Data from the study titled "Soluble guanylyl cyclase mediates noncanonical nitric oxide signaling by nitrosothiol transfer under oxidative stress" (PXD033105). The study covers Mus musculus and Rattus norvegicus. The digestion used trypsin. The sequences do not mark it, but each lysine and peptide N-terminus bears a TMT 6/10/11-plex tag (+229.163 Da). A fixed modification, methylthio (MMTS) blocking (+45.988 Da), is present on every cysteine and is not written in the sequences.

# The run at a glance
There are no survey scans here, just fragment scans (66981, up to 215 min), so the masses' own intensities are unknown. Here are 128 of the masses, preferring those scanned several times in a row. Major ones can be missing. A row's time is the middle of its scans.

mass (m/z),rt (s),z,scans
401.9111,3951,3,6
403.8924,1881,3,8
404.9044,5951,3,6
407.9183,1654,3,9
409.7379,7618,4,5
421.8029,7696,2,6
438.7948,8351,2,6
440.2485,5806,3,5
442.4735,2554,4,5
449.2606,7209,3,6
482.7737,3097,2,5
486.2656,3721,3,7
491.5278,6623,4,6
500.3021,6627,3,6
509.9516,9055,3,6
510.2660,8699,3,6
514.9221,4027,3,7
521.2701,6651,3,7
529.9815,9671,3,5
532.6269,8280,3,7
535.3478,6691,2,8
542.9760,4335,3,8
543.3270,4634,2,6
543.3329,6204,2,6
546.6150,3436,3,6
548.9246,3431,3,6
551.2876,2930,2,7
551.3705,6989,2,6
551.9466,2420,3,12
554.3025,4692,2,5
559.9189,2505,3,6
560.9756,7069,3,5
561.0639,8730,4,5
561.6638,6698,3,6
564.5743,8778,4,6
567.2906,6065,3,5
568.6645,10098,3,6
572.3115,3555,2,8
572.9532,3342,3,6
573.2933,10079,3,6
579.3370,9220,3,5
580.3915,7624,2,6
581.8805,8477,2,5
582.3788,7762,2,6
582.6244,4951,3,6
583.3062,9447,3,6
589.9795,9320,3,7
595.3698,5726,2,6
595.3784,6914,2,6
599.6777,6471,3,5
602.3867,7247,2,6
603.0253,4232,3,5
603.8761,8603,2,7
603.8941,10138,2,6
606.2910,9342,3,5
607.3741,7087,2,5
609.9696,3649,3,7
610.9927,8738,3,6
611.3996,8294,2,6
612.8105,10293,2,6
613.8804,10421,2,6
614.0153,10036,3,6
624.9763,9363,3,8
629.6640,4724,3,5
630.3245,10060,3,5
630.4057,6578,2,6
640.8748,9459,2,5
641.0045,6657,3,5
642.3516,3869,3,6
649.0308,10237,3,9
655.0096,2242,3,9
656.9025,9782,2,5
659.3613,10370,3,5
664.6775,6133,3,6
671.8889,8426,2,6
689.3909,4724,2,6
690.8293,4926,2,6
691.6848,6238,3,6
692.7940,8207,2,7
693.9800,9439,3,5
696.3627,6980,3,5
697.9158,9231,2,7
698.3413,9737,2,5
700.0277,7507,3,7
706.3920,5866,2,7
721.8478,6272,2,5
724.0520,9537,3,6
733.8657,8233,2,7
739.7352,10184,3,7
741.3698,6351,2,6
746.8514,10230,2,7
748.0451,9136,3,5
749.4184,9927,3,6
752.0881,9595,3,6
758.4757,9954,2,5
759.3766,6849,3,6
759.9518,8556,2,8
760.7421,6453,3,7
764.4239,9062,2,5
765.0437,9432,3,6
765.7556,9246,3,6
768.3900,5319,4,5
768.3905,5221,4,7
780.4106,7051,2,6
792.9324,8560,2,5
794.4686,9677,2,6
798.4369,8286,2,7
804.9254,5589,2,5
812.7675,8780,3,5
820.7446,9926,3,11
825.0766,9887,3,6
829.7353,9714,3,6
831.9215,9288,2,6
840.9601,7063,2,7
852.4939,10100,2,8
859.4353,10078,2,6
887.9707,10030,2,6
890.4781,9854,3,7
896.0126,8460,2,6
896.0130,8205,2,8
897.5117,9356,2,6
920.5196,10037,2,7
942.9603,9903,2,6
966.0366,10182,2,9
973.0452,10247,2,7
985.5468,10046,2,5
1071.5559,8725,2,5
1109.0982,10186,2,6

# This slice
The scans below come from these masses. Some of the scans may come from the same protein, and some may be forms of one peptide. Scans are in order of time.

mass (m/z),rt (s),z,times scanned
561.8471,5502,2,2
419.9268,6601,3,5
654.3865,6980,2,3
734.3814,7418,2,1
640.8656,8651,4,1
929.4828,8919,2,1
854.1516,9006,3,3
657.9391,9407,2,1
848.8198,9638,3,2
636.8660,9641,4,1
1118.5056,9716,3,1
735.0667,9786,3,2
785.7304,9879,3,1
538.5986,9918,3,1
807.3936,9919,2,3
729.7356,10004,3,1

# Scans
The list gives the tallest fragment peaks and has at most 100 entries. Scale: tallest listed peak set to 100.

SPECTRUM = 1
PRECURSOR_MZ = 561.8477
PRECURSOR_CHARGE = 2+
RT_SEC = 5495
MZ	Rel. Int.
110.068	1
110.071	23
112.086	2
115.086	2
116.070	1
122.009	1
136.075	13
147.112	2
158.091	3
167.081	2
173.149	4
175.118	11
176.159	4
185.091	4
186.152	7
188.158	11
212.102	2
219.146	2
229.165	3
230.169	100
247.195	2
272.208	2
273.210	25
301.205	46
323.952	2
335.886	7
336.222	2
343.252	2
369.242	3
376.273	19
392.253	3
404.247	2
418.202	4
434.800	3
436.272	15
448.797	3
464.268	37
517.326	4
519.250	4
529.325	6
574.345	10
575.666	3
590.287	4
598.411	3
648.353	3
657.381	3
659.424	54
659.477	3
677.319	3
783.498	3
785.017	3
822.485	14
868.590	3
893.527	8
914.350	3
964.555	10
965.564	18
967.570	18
Fragment annotation: no ion series assigned
First choice: none found

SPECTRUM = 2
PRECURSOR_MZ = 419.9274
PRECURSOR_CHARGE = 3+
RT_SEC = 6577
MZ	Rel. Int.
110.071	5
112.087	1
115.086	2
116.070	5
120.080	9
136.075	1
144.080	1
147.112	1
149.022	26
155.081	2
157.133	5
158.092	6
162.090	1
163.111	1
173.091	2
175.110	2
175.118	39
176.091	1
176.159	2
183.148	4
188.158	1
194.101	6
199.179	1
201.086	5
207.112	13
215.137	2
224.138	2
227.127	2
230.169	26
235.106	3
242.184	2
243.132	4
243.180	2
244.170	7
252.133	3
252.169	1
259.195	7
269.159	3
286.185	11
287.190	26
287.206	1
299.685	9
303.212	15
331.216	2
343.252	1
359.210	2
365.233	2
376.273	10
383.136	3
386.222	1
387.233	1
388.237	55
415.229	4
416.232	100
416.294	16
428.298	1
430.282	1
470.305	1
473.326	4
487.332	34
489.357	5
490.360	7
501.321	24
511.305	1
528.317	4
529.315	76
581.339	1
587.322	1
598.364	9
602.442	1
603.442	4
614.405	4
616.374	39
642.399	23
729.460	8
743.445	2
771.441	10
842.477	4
Fragment annotation:
112.087	immonium R-NH3
158.092	y1-NH3
175.118	y1
230.169	whole tag
299.685	y5-H2O 2+
343.252	b1
365.233	y6 2+
470.305	y4-H2O
501.321	a3
511.305	b3-H2O
529.315	b3
598.364	y5-H2O
614.405	a4
616.374	y5
642.399	b4
729.460	y6
First choice: LGEIQLTVR, 40%; anything else, 60%
Protein: Extended synaptotagmin-3 (Esyt3, Q5DTI8, Mus musculus), if the peptide is right

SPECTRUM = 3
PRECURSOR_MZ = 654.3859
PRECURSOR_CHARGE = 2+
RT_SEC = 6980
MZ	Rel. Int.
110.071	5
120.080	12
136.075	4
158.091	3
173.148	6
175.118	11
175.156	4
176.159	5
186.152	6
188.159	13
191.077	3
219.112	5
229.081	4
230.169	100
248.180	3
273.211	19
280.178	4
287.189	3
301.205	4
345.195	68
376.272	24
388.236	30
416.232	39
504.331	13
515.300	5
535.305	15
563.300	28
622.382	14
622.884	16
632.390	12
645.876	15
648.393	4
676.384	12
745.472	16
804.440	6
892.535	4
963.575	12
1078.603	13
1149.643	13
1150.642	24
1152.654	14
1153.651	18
Fragment annotation:
120.080	immonium F
219.112	internal AF
230.169	whole tag
345.195	b1
376.272	y1
388.236	a2
416.232	b2
504.331	y2
535.305	a3
563.300	b3
632.390	y3
645.876	parent-NH3 2+
676.384	b4
745.472	y4
804.440	b5
892.535	y5
963.575	y6
First choice: DAFLQQK, 99%
Protein: WASH complex subunit 4 (Washc4, A0ABK0LHS6, Rattus norvegicus)

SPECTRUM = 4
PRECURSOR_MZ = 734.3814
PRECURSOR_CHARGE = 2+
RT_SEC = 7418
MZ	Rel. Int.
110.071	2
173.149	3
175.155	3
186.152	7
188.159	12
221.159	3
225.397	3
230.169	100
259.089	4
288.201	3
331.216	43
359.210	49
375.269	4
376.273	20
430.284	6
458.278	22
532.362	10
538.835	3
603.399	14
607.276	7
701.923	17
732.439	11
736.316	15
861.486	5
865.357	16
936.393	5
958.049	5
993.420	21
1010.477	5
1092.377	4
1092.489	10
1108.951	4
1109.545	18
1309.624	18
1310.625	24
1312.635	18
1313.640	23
Fragment annotation:
230.169	whole tag
259.089	internal EE
331.216	a1
359.210	b1
376.273	y1
430.284	a2
458.278	b2
532.362	y3
603.399	y4
607.276	b3
732.439	y5
736.316	b4
861.486	y6
865.357	b5
936.393	b6
993.420	b7
1010.477	y7
1092.489	b8
1109.545	y8
First choice: EVCEEAGVK, 99%
Protein: Small ribosomal subunit protein eS10 (Gm49804, A0A3B2W864, Mus musculus)

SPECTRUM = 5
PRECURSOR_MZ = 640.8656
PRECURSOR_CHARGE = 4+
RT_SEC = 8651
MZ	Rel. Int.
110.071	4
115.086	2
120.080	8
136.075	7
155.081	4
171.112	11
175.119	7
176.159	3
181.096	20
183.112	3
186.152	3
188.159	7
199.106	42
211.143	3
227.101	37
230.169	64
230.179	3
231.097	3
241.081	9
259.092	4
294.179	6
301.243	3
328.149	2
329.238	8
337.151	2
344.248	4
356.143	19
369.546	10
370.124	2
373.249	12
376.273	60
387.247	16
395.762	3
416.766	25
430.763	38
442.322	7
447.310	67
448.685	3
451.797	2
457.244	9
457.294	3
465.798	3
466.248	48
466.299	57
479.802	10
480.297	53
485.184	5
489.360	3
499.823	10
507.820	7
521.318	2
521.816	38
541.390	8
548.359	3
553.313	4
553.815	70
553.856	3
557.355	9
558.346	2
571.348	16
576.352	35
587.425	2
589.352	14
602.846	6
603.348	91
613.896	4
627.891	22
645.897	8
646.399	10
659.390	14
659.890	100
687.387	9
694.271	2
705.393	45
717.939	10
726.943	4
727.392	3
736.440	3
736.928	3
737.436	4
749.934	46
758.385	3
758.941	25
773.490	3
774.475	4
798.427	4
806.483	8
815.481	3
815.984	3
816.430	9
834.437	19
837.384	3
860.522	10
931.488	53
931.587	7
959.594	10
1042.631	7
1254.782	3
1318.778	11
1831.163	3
Fragment annotation:
171.112	internal PT-CO
181.096	internal PT-H2O
199.106	internal PT
211.143	internal LP
227.101	internal PE
230.169	whole tag
231.097	internal EE-CO
241.081	internal EE-H2O
259.092	internal EE
356.143	internal PEE
376.273	y1
387.247	b3 2+
430.763	b4 2+
447.310	y2
457.244	y6-H2O 2+
466.248	y6 2+
480.297	b5 2+
485.184	internal PEEE
553.815	b6 2+
558.346	y3-H2O
576.352	y3
587.425	b1
603.348	b7 2+
659.890	b8 2+
687.387	y4-H2O
705.393	y4
749.934	b10-H2O 2+
758.941	b10 2+
773.490	b3
806.483	b11-H2O 2+
815.481	b11 2+
815.984	b11 2+ isotope
816.430	y5-H2O
834.437	y5
860.522	b4
931.488	y6
931.587	a5
959.594	b5
1042.631	b6-CH4SO
1254.782	b8-CH4SO
1318.778	b8
First choice: KGESVM(ox)VLPTLPEEEAK, 99%
Protein: Peroxiredoxin-6 (Prdx6, O35244, Rattus norvegicus)

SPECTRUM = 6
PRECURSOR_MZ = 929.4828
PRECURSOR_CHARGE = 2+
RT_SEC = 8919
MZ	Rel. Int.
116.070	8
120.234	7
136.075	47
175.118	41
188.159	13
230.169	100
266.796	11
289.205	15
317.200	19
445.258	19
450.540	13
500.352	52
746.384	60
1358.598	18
Fragment annotation:
136.075	immonium Y
175.118	y1
230.169	whole tag
289.205	a1
317.200	b1
445.258	b2
500.352	y4
746.384	b5
1358.598	b10
First choice: SQVSDYGNYDIIVR, 90%
Protein: Sphingosine 1-phosphate receptor 1 (S1pr1, P48303, Rattus norvegicus)

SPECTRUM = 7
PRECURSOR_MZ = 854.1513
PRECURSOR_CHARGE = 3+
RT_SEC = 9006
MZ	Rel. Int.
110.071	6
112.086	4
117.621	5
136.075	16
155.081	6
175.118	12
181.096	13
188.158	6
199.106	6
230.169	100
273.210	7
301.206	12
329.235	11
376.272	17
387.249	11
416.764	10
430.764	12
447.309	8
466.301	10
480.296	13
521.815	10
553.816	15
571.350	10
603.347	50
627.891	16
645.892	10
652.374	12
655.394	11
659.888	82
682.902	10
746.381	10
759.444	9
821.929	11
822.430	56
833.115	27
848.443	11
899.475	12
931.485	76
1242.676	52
Same neutral mass as scan 5, in a different charge state, but 6 min later. Recurring here: that scan's b4 2+, b5 2+, b6 2+, b7 2+, b8 2+, y1, y2 and y6.
Fragment annotation:
181.096	internal PT-H2O
199.106	internal PT
230.169	whole tag
376.272	y1
387.249	b3 2+
430.764	b4 2+
447.309	y2
480.296	b5 2+
553.816	b6 2+
603.347	b7 2+
659.888	b8 2+
931.485	y6
1242.676	y9
First choice: KGESVM(ox)VLPTLPEEEAK, 99%
Protein: Peroxiredoxin-6 (Prdx6, O35244, Rattus norvegicus)

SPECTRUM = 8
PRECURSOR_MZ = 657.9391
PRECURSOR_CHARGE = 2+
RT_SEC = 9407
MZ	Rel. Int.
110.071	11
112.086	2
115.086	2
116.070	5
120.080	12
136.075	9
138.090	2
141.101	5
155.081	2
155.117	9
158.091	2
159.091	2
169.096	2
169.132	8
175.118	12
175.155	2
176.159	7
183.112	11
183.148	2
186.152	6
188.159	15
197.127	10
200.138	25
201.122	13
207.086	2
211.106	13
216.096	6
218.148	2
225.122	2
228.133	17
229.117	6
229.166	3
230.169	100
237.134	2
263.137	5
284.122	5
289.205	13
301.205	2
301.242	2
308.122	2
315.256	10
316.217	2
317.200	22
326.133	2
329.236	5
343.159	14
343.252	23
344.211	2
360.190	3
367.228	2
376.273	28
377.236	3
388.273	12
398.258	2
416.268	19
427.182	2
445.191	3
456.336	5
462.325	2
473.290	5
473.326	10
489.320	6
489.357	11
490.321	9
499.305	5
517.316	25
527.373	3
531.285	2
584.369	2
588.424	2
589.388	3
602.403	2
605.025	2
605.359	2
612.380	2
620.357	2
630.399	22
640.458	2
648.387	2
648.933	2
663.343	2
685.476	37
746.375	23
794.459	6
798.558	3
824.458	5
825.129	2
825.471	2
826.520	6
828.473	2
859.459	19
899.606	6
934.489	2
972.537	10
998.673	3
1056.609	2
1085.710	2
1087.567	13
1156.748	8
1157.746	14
Fragment annotation:
230.169	whole tag
289.205	a1
317.200	b1
376.273	y1
388.273	a2
398.258	b2-H2O
416.268	b2
489.320	a3
489.357	y2
499.305	b3-H2O
517.316	b3
588.424	y3
602.403	a4
630.399	b4
648.933	parent-H2O 2+
685.476	y4
798.558	y5
826.520	b6
899.606	y6
998.673	y7
First choice: SVTLPVLK, 99%
Protein: ATP-dependent RNA helicase DHX58 (Dhx58, Q99J87, Mus musculus)

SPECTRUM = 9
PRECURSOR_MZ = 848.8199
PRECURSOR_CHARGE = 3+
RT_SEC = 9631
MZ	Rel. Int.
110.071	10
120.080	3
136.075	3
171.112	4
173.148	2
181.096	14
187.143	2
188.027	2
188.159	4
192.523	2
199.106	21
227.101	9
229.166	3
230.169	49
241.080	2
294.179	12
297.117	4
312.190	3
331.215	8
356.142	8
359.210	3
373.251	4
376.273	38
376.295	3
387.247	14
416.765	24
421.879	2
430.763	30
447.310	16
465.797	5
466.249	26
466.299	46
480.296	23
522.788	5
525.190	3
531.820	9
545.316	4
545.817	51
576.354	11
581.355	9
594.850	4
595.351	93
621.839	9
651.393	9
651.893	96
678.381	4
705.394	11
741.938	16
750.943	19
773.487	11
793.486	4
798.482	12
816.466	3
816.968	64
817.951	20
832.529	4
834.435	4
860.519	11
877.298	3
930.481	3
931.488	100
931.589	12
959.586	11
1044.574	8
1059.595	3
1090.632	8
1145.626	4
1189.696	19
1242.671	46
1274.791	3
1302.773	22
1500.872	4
Against scan 7, this peptide measures about 15.99 Da lighter. Shared peaks include that scan's b3 2+, b4 2+, b5 2+, y1, y2, y6 and y9. Moved by the same mass, divided by the ion's charge: scan 7's b6 2+ to 545.817, b7 2+ to 595.351, b8 2+ to 651.893.
Fragment annotation:
171.112	internal PT-CO
181.096	internal PT-H2O
199.106	internal PT
227.101	internal PE
230.169	whole tag
294.179	internal LPT-H2O
312.190	internal LPT
356.142	internal PEE
376.273	y1
387.247	b3 2+
430.763	b4 2+
447.310	y2
466.249	y6 2+
480.296	b5 2+
522.788	y7 2+
545.817	b6 2+
576.354	y3
595.351	b7 2+
621.839	y9 2+
651.893	b8 2+
678.381	y10 2+
705.394	y4
741.938	b10-H2O 2+
750.943	b10 2+
773.487	b3
798.482	b11-H2O 2+
832.529	a4
834.435	y5
860.519	b4
931.488	y6
931.589	a5
959.586	b5
1044.574	y7
1090.632	b6
1145.626	y8
1189.696	b7
1242.671	y9
1274.791	a8
1302.773	b8
1500.872	b10
First choice: KGESVMVLPTLPEEEAK, 99%
Protein: Peroxiredoxin-6 (Prdx6, O35244, Rattus norvegicus)

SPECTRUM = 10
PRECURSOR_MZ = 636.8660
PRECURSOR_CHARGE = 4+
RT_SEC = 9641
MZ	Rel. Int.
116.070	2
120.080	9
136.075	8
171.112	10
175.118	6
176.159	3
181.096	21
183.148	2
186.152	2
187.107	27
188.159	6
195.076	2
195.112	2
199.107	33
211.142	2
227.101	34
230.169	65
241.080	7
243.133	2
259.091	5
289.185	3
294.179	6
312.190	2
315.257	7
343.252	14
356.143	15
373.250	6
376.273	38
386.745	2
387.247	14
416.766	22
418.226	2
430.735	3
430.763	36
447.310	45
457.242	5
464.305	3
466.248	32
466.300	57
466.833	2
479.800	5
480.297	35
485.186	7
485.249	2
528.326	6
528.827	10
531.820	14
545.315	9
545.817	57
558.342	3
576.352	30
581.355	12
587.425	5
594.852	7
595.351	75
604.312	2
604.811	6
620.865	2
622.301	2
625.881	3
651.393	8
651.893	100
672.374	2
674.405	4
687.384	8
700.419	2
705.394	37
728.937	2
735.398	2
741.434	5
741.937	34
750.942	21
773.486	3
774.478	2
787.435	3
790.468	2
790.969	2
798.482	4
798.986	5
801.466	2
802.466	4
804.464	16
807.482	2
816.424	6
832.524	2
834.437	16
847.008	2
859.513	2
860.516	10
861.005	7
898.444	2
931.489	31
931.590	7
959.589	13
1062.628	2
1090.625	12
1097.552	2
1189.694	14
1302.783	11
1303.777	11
Same neutral mass as scan 9, in a different charge state and at about the same time. Shared peaks include that scan's b10 2+, y1, y2, y3, y4, y5, y6 and y6 2+.
Fragment annotation:
171.112	internal PT-CO
181.096	internal PT-H2O
183.148	internal LP-CO
187.107	internal SV
199.107	internal PT
211.142	internal LP
227.101	internal PE
230.169	whole tag
241.080	internal EE-H2O
259.091	internal EE
294.179	internal LPT-H2O
312.190	internal LPT
356.143	internal PEE
376.273	y1
387.247	b3 2+
430.763	b4 2+
447.310	y2
457.242	y6-H2O 2+
466.248	y6 2+
480.297	b5 2+
485.186	internal PEEE
545.817	b6 2+
558.342	y3-H2O
576.352	y3
587.425	b1
595.351	b7 2+
651.893	b8 2+
687.384	y4-H2O
700.419	b9 2+
705.394	y4
741.937	b10-H2O 2+
750.942	b10 2+
773.486	b3
798.482	b11-H2O 2+
798.986	b11-H2O 2+ isotope
807.482	b11 2+
816.424	y5-H2O
832.524	a4
834.437	y5
847.008	b12-H2O 2+
860.516	b4
931.489	y6
931.590	a5
959.589	b5
1062.628	a6
1090.625	b6
1189.694	b7
1302.783	b8
1303.777	b8 isotope
First choice: KGESVMVLPTLPEEEAK, 99%
Protein: Peroxiredoxin-6 (Prdx6, O35244, Rattus norvegicus)

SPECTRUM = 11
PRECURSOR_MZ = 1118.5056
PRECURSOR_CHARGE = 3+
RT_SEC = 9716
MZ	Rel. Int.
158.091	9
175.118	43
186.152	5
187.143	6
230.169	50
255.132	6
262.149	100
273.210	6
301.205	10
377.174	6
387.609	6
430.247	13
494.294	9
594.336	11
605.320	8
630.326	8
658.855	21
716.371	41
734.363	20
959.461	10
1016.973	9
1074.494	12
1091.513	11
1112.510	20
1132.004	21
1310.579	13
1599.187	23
Fragment annotation:
158.091	y1-NH3
175.118	y1
230.169	whole tag
273.210	a1
301.205	b1
430.247	b2
494.294	b5 2+
594.336	b7 2+
605.320	y5
630.326	b4
658.855	b8 2+
716.371	b9 2+
734.363	y6
959.461	b13 2+
1016.973	b14 2+
1074.494	b15 2+
1091.513	y9
1112.510	parent-H2O 3+
1132.004	b16 2+
1310.579	b19 2+
First choice: AEAEKAEEDLEEDDDDELDETLSER, 99%
Protein: Mitochondrial import receptor subunit TOM22 homolog (Tomm22, Q75Q41, Rattus norvegicus)

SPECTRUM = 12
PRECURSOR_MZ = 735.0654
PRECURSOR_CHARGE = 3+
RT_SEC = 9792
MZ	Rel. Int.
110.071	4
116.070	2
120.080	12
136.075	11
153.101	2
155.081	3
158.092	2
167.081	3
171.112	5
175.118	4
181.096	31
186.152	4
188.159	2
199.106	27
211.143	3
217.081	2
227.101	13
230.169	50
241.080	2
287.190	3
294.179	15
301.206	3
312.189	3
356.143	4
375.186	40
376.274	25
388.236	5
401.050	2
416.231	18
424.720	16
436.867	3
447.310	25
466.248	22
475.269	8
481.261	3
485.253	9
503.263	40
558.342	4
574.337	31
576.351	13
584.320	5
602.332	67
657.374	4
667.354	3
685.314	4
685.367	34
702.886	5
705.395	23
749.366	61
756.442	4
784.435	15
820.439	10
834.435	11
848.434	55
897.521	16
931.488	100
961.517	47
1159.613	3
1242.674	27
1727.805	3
Compared with scan 7, the neutral mass is about 357.26 Da lighter. The peaks in common include that scan's y1, y2, y6 and y9.
Fragment annotation:
171.112	internal PT-CO
181.096	internal PT-H2O
199.106	internal PT
211.143	internal LP
217.081	internal ES
227.101	internal PE
230.169	whole tag
287.190	b1
294.179	internal LPT-H2O
312.189	internal LPT
356.143	internal PEE
376.274	y1
388.236	a2
416.231	b2
447.310	y2
466.248	y6 2+
475.269	a3
485.253	b3-H2O
503.263	b3
558.342	y3-H2O
574.337	a4
576.351	y3
584.320	b4-H2O
602.332	b4
685.367	b5-CH4SO
705.395	y4
749.366	b5
784.435	b6-CH4SO
820.439	a6
834.435	y5
848.434	b6
897.521	b7-CH4SO
931.488	y6
961.517	b7
1159.613	b9
1242.674	y9
First choice: GESVM(ox)VLPTLPEEEAK, 99%
Protein: Peroxiredoxin-6 (Prdx6, O35244, Rattus norvegicus)

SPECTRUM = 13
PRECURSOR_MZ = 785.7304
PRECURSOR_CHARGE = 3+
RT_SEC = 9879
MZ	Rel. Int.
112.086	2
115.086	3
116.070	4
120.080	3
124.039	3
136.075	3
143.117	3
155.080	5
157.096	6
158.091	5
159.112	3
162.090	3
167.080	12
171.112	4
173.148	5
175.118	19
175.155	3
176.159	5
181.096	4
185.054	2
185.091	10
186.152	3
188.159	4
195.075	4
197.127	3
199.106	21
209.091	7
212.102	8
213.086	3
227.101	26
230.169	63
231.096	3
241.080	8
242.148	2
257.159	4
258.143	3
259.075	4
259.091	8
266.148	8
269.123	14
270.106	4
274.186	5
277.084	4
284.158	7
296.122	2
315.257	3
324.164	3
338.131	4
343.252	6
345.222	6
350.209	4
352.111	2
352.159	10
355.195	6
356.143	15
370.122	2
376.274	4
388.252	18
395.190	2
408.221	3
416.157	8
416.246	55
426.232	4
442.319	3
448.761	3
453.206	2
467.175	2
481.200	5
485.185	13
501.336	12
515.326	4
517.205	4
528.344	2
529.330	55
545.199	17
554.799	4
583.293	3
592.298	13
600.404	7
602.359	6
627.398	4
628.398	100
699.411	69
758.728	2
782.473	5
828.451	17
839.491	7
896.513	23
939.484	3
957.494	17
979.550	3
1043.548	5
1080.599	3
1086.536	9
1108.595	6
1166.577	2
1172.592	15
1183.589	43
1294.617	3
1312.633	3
Fragment annotation:
112.086	immonium R-NH3
143.117	internal VA-CO
155.080	internal PG
157.096	internal PS-CO
158.091	y1-NH3
167.080	internal PS-H2O
171.112	internal VA
175.118	y1
185.091	internal PS
197.127	internal VP
199.106	internal EP-CO
209.091	internal EP-H2O
212.102	internal PGG
227.101	internal EP
230.169	whole tag
231.096	internal EE-CO
241.080	internal EE-H2O
242.148	internal VAA
257.159	y2-NH3
258.143	internal SVA
259.075	internal M(ox)E-H2O
259.091	internal EE
266.148	internal PSV-H2O
269.123	internal PGGG
274.186	y2
277.084	internal M(ox)E
284.158	internal PSV
338.131	internal EPE-H2O
345.222	y3
350.209	y7 2+
355.195	internal PSVA
356.143	internal EPE
388.252	a1
416.157	internal PGGGM(ox)
416.246	b1
426.232	internal PSVAA
485.185	internal EPEE
501.336	a2
515.326	y5
529.330	b2
545.199	internal PGGGM(ox)E
583.293	y11-H2O 2+
592.298	y11 2+
600.404	a3
602.359	y6
628.398	b3
699.411	y7
782.473	b5
828.451	y8
839.491	b6
896.513	b7
939.484	y9-H2O
957.494	y9
979.550	b8-CH4SO
1043.548	b8
1086.536	y10
1108.595	b9-CH4SO
1172.592	b9
1183.589	y11
1294.617	y12-H2O
1312.633	y12
First choice: WIVPGGGM(ox)EPEEEPSVAAVR, 99%
Protein: Small ribosomal subunit protein eS10 (Gm49804, A0A3B2W864, Mus musculus)

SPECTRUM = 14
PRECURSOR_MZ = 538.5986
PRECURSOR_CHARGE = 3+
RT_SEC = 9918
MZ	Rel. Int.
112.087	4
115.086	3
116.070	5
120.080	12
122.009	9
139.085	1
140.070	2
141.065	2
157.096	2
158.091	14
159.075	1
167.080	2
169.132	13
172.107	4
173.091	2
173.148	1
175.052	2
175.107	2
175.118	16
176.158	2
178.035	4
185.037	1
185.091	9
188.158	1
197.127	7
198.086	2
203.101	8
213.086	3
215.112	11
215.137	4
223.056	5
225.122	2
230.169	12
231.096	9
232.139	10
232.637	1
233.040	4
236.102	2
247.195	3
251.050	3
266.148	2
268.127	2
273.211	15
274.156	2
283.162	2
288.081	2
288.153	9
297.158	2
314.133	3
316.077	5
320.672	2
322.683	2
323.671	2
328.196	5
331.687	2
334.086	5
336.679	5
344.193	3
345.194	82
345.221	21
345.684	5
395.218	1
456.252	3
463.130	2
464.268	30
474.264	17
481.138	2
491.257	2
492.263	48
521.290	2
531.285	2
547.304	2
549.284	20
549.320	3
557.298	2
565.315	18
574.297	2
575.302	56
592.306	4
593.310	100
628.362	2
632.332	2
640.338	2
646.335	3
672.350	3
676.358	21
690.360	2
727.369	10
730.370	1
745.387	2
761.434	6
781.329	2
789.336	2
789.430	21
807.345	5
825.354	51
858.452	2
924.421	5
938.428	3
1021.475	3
Fragment annotation:
112.087	immonium R-NH3
120.080	immonium F
158.091	y1-NH3
169.132	internal PV-CO
175.107	internal TT-CO
175.118	y1
185.091	internal TT-H2O
197.127	internal PV
203.101	internal TT
213.086	internal TE-H2O
215.112	y2-NH3
223.056	internal CT-CO
230.169	whole tag
231.096	internal TE
232.139	y2
233.040	internal CT-H2O
251.050	internal CT
328.196	y3-NH3
345.194	b1
345.221	y3
456.252	y4-H2O
464.268	a2
474.264	y4
481.138	internal CTTE
492.263	b2
557.298	y5-H2O
565.315	a3
575.302	b3-H2O
593.310	b3
672.350	b4-H2O
676.358	y6
690.360	b4
761.434	a5
789.430	b5
807.345	y7-H2O
825.354	y7
924.421	y8
938.428	b6
1021.475	y9
First choice: DFTPVCTTELGR, 99%
Protein: Peroxiredoxin-6 (Prdx6, O35244, Rattus norvegicus)

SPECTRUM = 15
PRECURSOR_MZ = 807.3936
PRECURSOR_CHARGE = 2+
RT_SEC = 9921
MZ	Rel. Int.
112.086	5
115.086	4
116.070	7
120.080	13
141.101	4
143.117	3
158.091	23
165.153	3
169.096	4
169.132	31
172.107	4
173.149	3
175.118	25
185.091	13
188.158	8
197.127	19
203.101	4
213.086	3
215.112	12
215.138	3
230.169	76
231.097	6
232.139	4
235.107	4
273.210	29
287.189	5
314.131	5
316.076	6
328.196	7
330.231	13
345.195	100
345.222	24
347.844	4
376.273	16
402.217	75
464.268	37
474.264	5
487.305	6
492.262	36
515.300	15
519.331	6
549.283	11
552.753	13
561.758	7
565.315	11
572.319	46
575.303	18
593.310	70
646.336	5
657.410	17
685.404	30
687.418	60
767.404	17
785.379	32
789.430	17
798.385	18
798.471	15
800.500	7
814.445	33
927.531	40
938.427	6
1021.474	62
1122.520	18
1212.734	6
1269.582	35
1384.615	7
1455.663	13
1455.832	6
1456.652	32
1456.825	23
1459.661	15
The same neutral mass as scan 14, in a different charge state and at about the same time. The peaks in common include scan 14's b3, b5, b6, y1, y2, y3, y4 and y9.
Fragment annotation:
112.086	immonium R-NH3
120.080	immonium F
158.091	y1-NH3
169.132	internal PV-CO
175.118	y1
185.091	internal TT-H2O
197.127	internal PV
203.101	internal TT
213.086	internal TE-H2O
215.112	y2-NH3
230.169	whole tag
231.097	internal TE
232.139	y2
328.196	y3-NH3
345.195	b1
345.222	y3
464.268	a2
474.264	y4
492.262	b2
565.315	a3
575.303	b3-H2O
593.310	b3
789.430	b5
798.385	parent-H2O 2+
938.427	b6
1021.474	y9
1122.520	y10
First choice: DFTPVCTTELGR, 99%
Protein: Peroxiredoxin-6 (Prdx6, O35244, Rattus norvegicus)

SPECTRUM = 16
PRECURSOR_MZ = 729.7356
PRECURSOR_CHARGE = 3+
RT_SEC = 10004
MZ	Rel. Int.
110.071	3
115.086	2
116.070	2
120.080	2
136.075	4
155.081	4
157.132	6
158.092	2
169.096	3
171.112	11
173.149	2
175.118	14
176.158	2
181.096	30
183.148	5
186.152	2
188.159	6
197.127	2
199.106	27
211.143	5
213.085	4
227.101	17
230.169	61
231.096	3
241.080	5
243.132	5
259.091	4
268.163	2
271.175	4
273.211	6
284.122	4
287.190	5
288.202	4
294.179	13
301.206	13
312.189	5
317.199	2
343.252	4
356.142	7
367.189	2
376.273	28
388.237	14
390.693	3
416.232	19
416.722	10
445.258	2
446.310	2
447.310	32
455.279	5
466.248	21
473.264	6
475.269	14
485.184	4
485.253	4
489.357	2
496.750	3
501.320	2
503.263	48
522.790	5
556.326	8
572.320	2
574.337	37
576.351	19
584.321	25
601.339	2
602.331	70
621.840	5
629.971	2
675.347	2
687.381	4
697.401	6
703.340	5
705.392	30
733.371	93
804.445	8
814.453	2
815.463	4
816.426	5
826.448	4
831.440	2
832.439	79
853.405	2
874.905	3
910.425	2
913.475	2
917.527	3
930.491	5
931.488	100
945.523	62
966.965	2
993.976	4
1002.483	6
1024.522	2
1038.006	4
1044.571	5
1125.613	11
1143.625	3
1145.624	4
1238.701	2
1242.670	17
Relative to scan 12, this peptide measures about 15.99 Da lighter. Recurring here: that scan's b4, y1, y2, y3, y4, y6, y6 2+ and y9. Shifted by that mass: that scan's b5 to 733.371, b6 to 832.439, b7 to 945.523, b9 to 1143.625.
Fragment annotation:
171.112	internal PT-CO
181.096	internal PT-H2O
183.148	internal LP-CO
199.106	internal PT
211.143	internal LP
227.101	internal PE
230.169	whole tag
231.096	internal EE-CO
241.080	internal EE-H2O
259.091	internal EE
287.190	b1
294.179	internal LPT-H2O
312.189	internal LPT
356.142	internal PEE
376.273	y1
388.237	a2
416.232	b2
447.310	y2
466.248	y6 2+
475.269	a3
485.184	internal PEEE
485.253	b3-H2O
503.263	b3
522.790	y7 2+
574.337	a4
576.351	y3
584.321	b4-H2O
602.331	b4
621.840	y9 2+
687.381	y4-H2O
705.392	y4
733.371	b5
804.445	a6
816.426	y5-H2O
832.439	b6
913.475	y6-H2O
917.527	a7
931.488	y6
945.523	b7
1044.571	y7
1125.613	b9-H2O
1143.625	b9
1145.624	y8
1238.701	b10-H2O
1242.670	y9
First choice: GESVMVLPTLPEEEAK, 99%
Protein: Peroxiredoxin-6 (Prdx6, O35244, Rattus norvegicus)

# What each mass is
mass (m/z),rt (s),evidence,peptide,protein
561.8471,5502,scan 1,no label,-
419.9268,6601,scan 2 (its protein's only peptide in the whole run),LGEIQLTVR (only a guess),"Esyt3, if the peptide is right (rests on one peptide)"
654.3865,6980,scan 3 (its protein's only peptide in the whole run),DAFLQQK,Washc4 (rests on one peptide)
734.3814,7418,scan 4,EVCEEAGVK,Small ribosomal subunit protein eS10 (A0A3B2W864)
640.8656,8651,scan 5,KGESVM(ox)VLPTLPEEEAK,Prdx6
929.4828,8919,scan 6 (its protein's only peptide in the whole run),SQVSDYGNYDIIVR,S1pr1 (rests on one peptide)
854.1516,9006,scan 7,KGESVM(ox)VLPTLPEEEAK,Prdx6
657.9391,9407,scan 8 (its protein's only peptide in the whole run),SVTLPVLK,Dhx58 (rests on one peptide)
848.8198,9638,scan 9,KGESVMVLPTLPEEEAK,Prdx6
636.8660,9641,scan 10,KGESVMVLPTLPEEEAK,Prdx6
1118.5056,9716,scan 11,AEAEKAEEDLEEDDDDELDETLSER,Tomm22
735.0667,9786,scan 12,GESVM(ox)VLPTLPEEEAK,Prdx6
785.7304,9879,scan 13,WIVPGGGM(ox)EPEEEPSVAAVR,Small ribosomal subunit protein eS10 (A0A3B2W864)
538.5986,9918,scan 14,DFTPVCTTELGR,Prdx6
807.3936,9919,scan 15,DFTPVCTTELGR,Prdx6
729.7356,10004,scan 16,GESVMVLPTLPEEEAK,Prdx6

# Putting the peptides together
- Scans 4 and 13: 2 peptides of Small ribosomal subunit protein eS10 (Gm49804, A0A3B2W864, Mus musculus). These scans cover residues 165-193 of its 287 residues.
- Scans 5, 7, 9, 10, 12, 14, 15 and 16: 3 peptides of Peroxiredoxin-6 (Prdx6, O35244, Rattus norvegicus). These scans cover residues 42-53 and 183-199 of its 224 residues.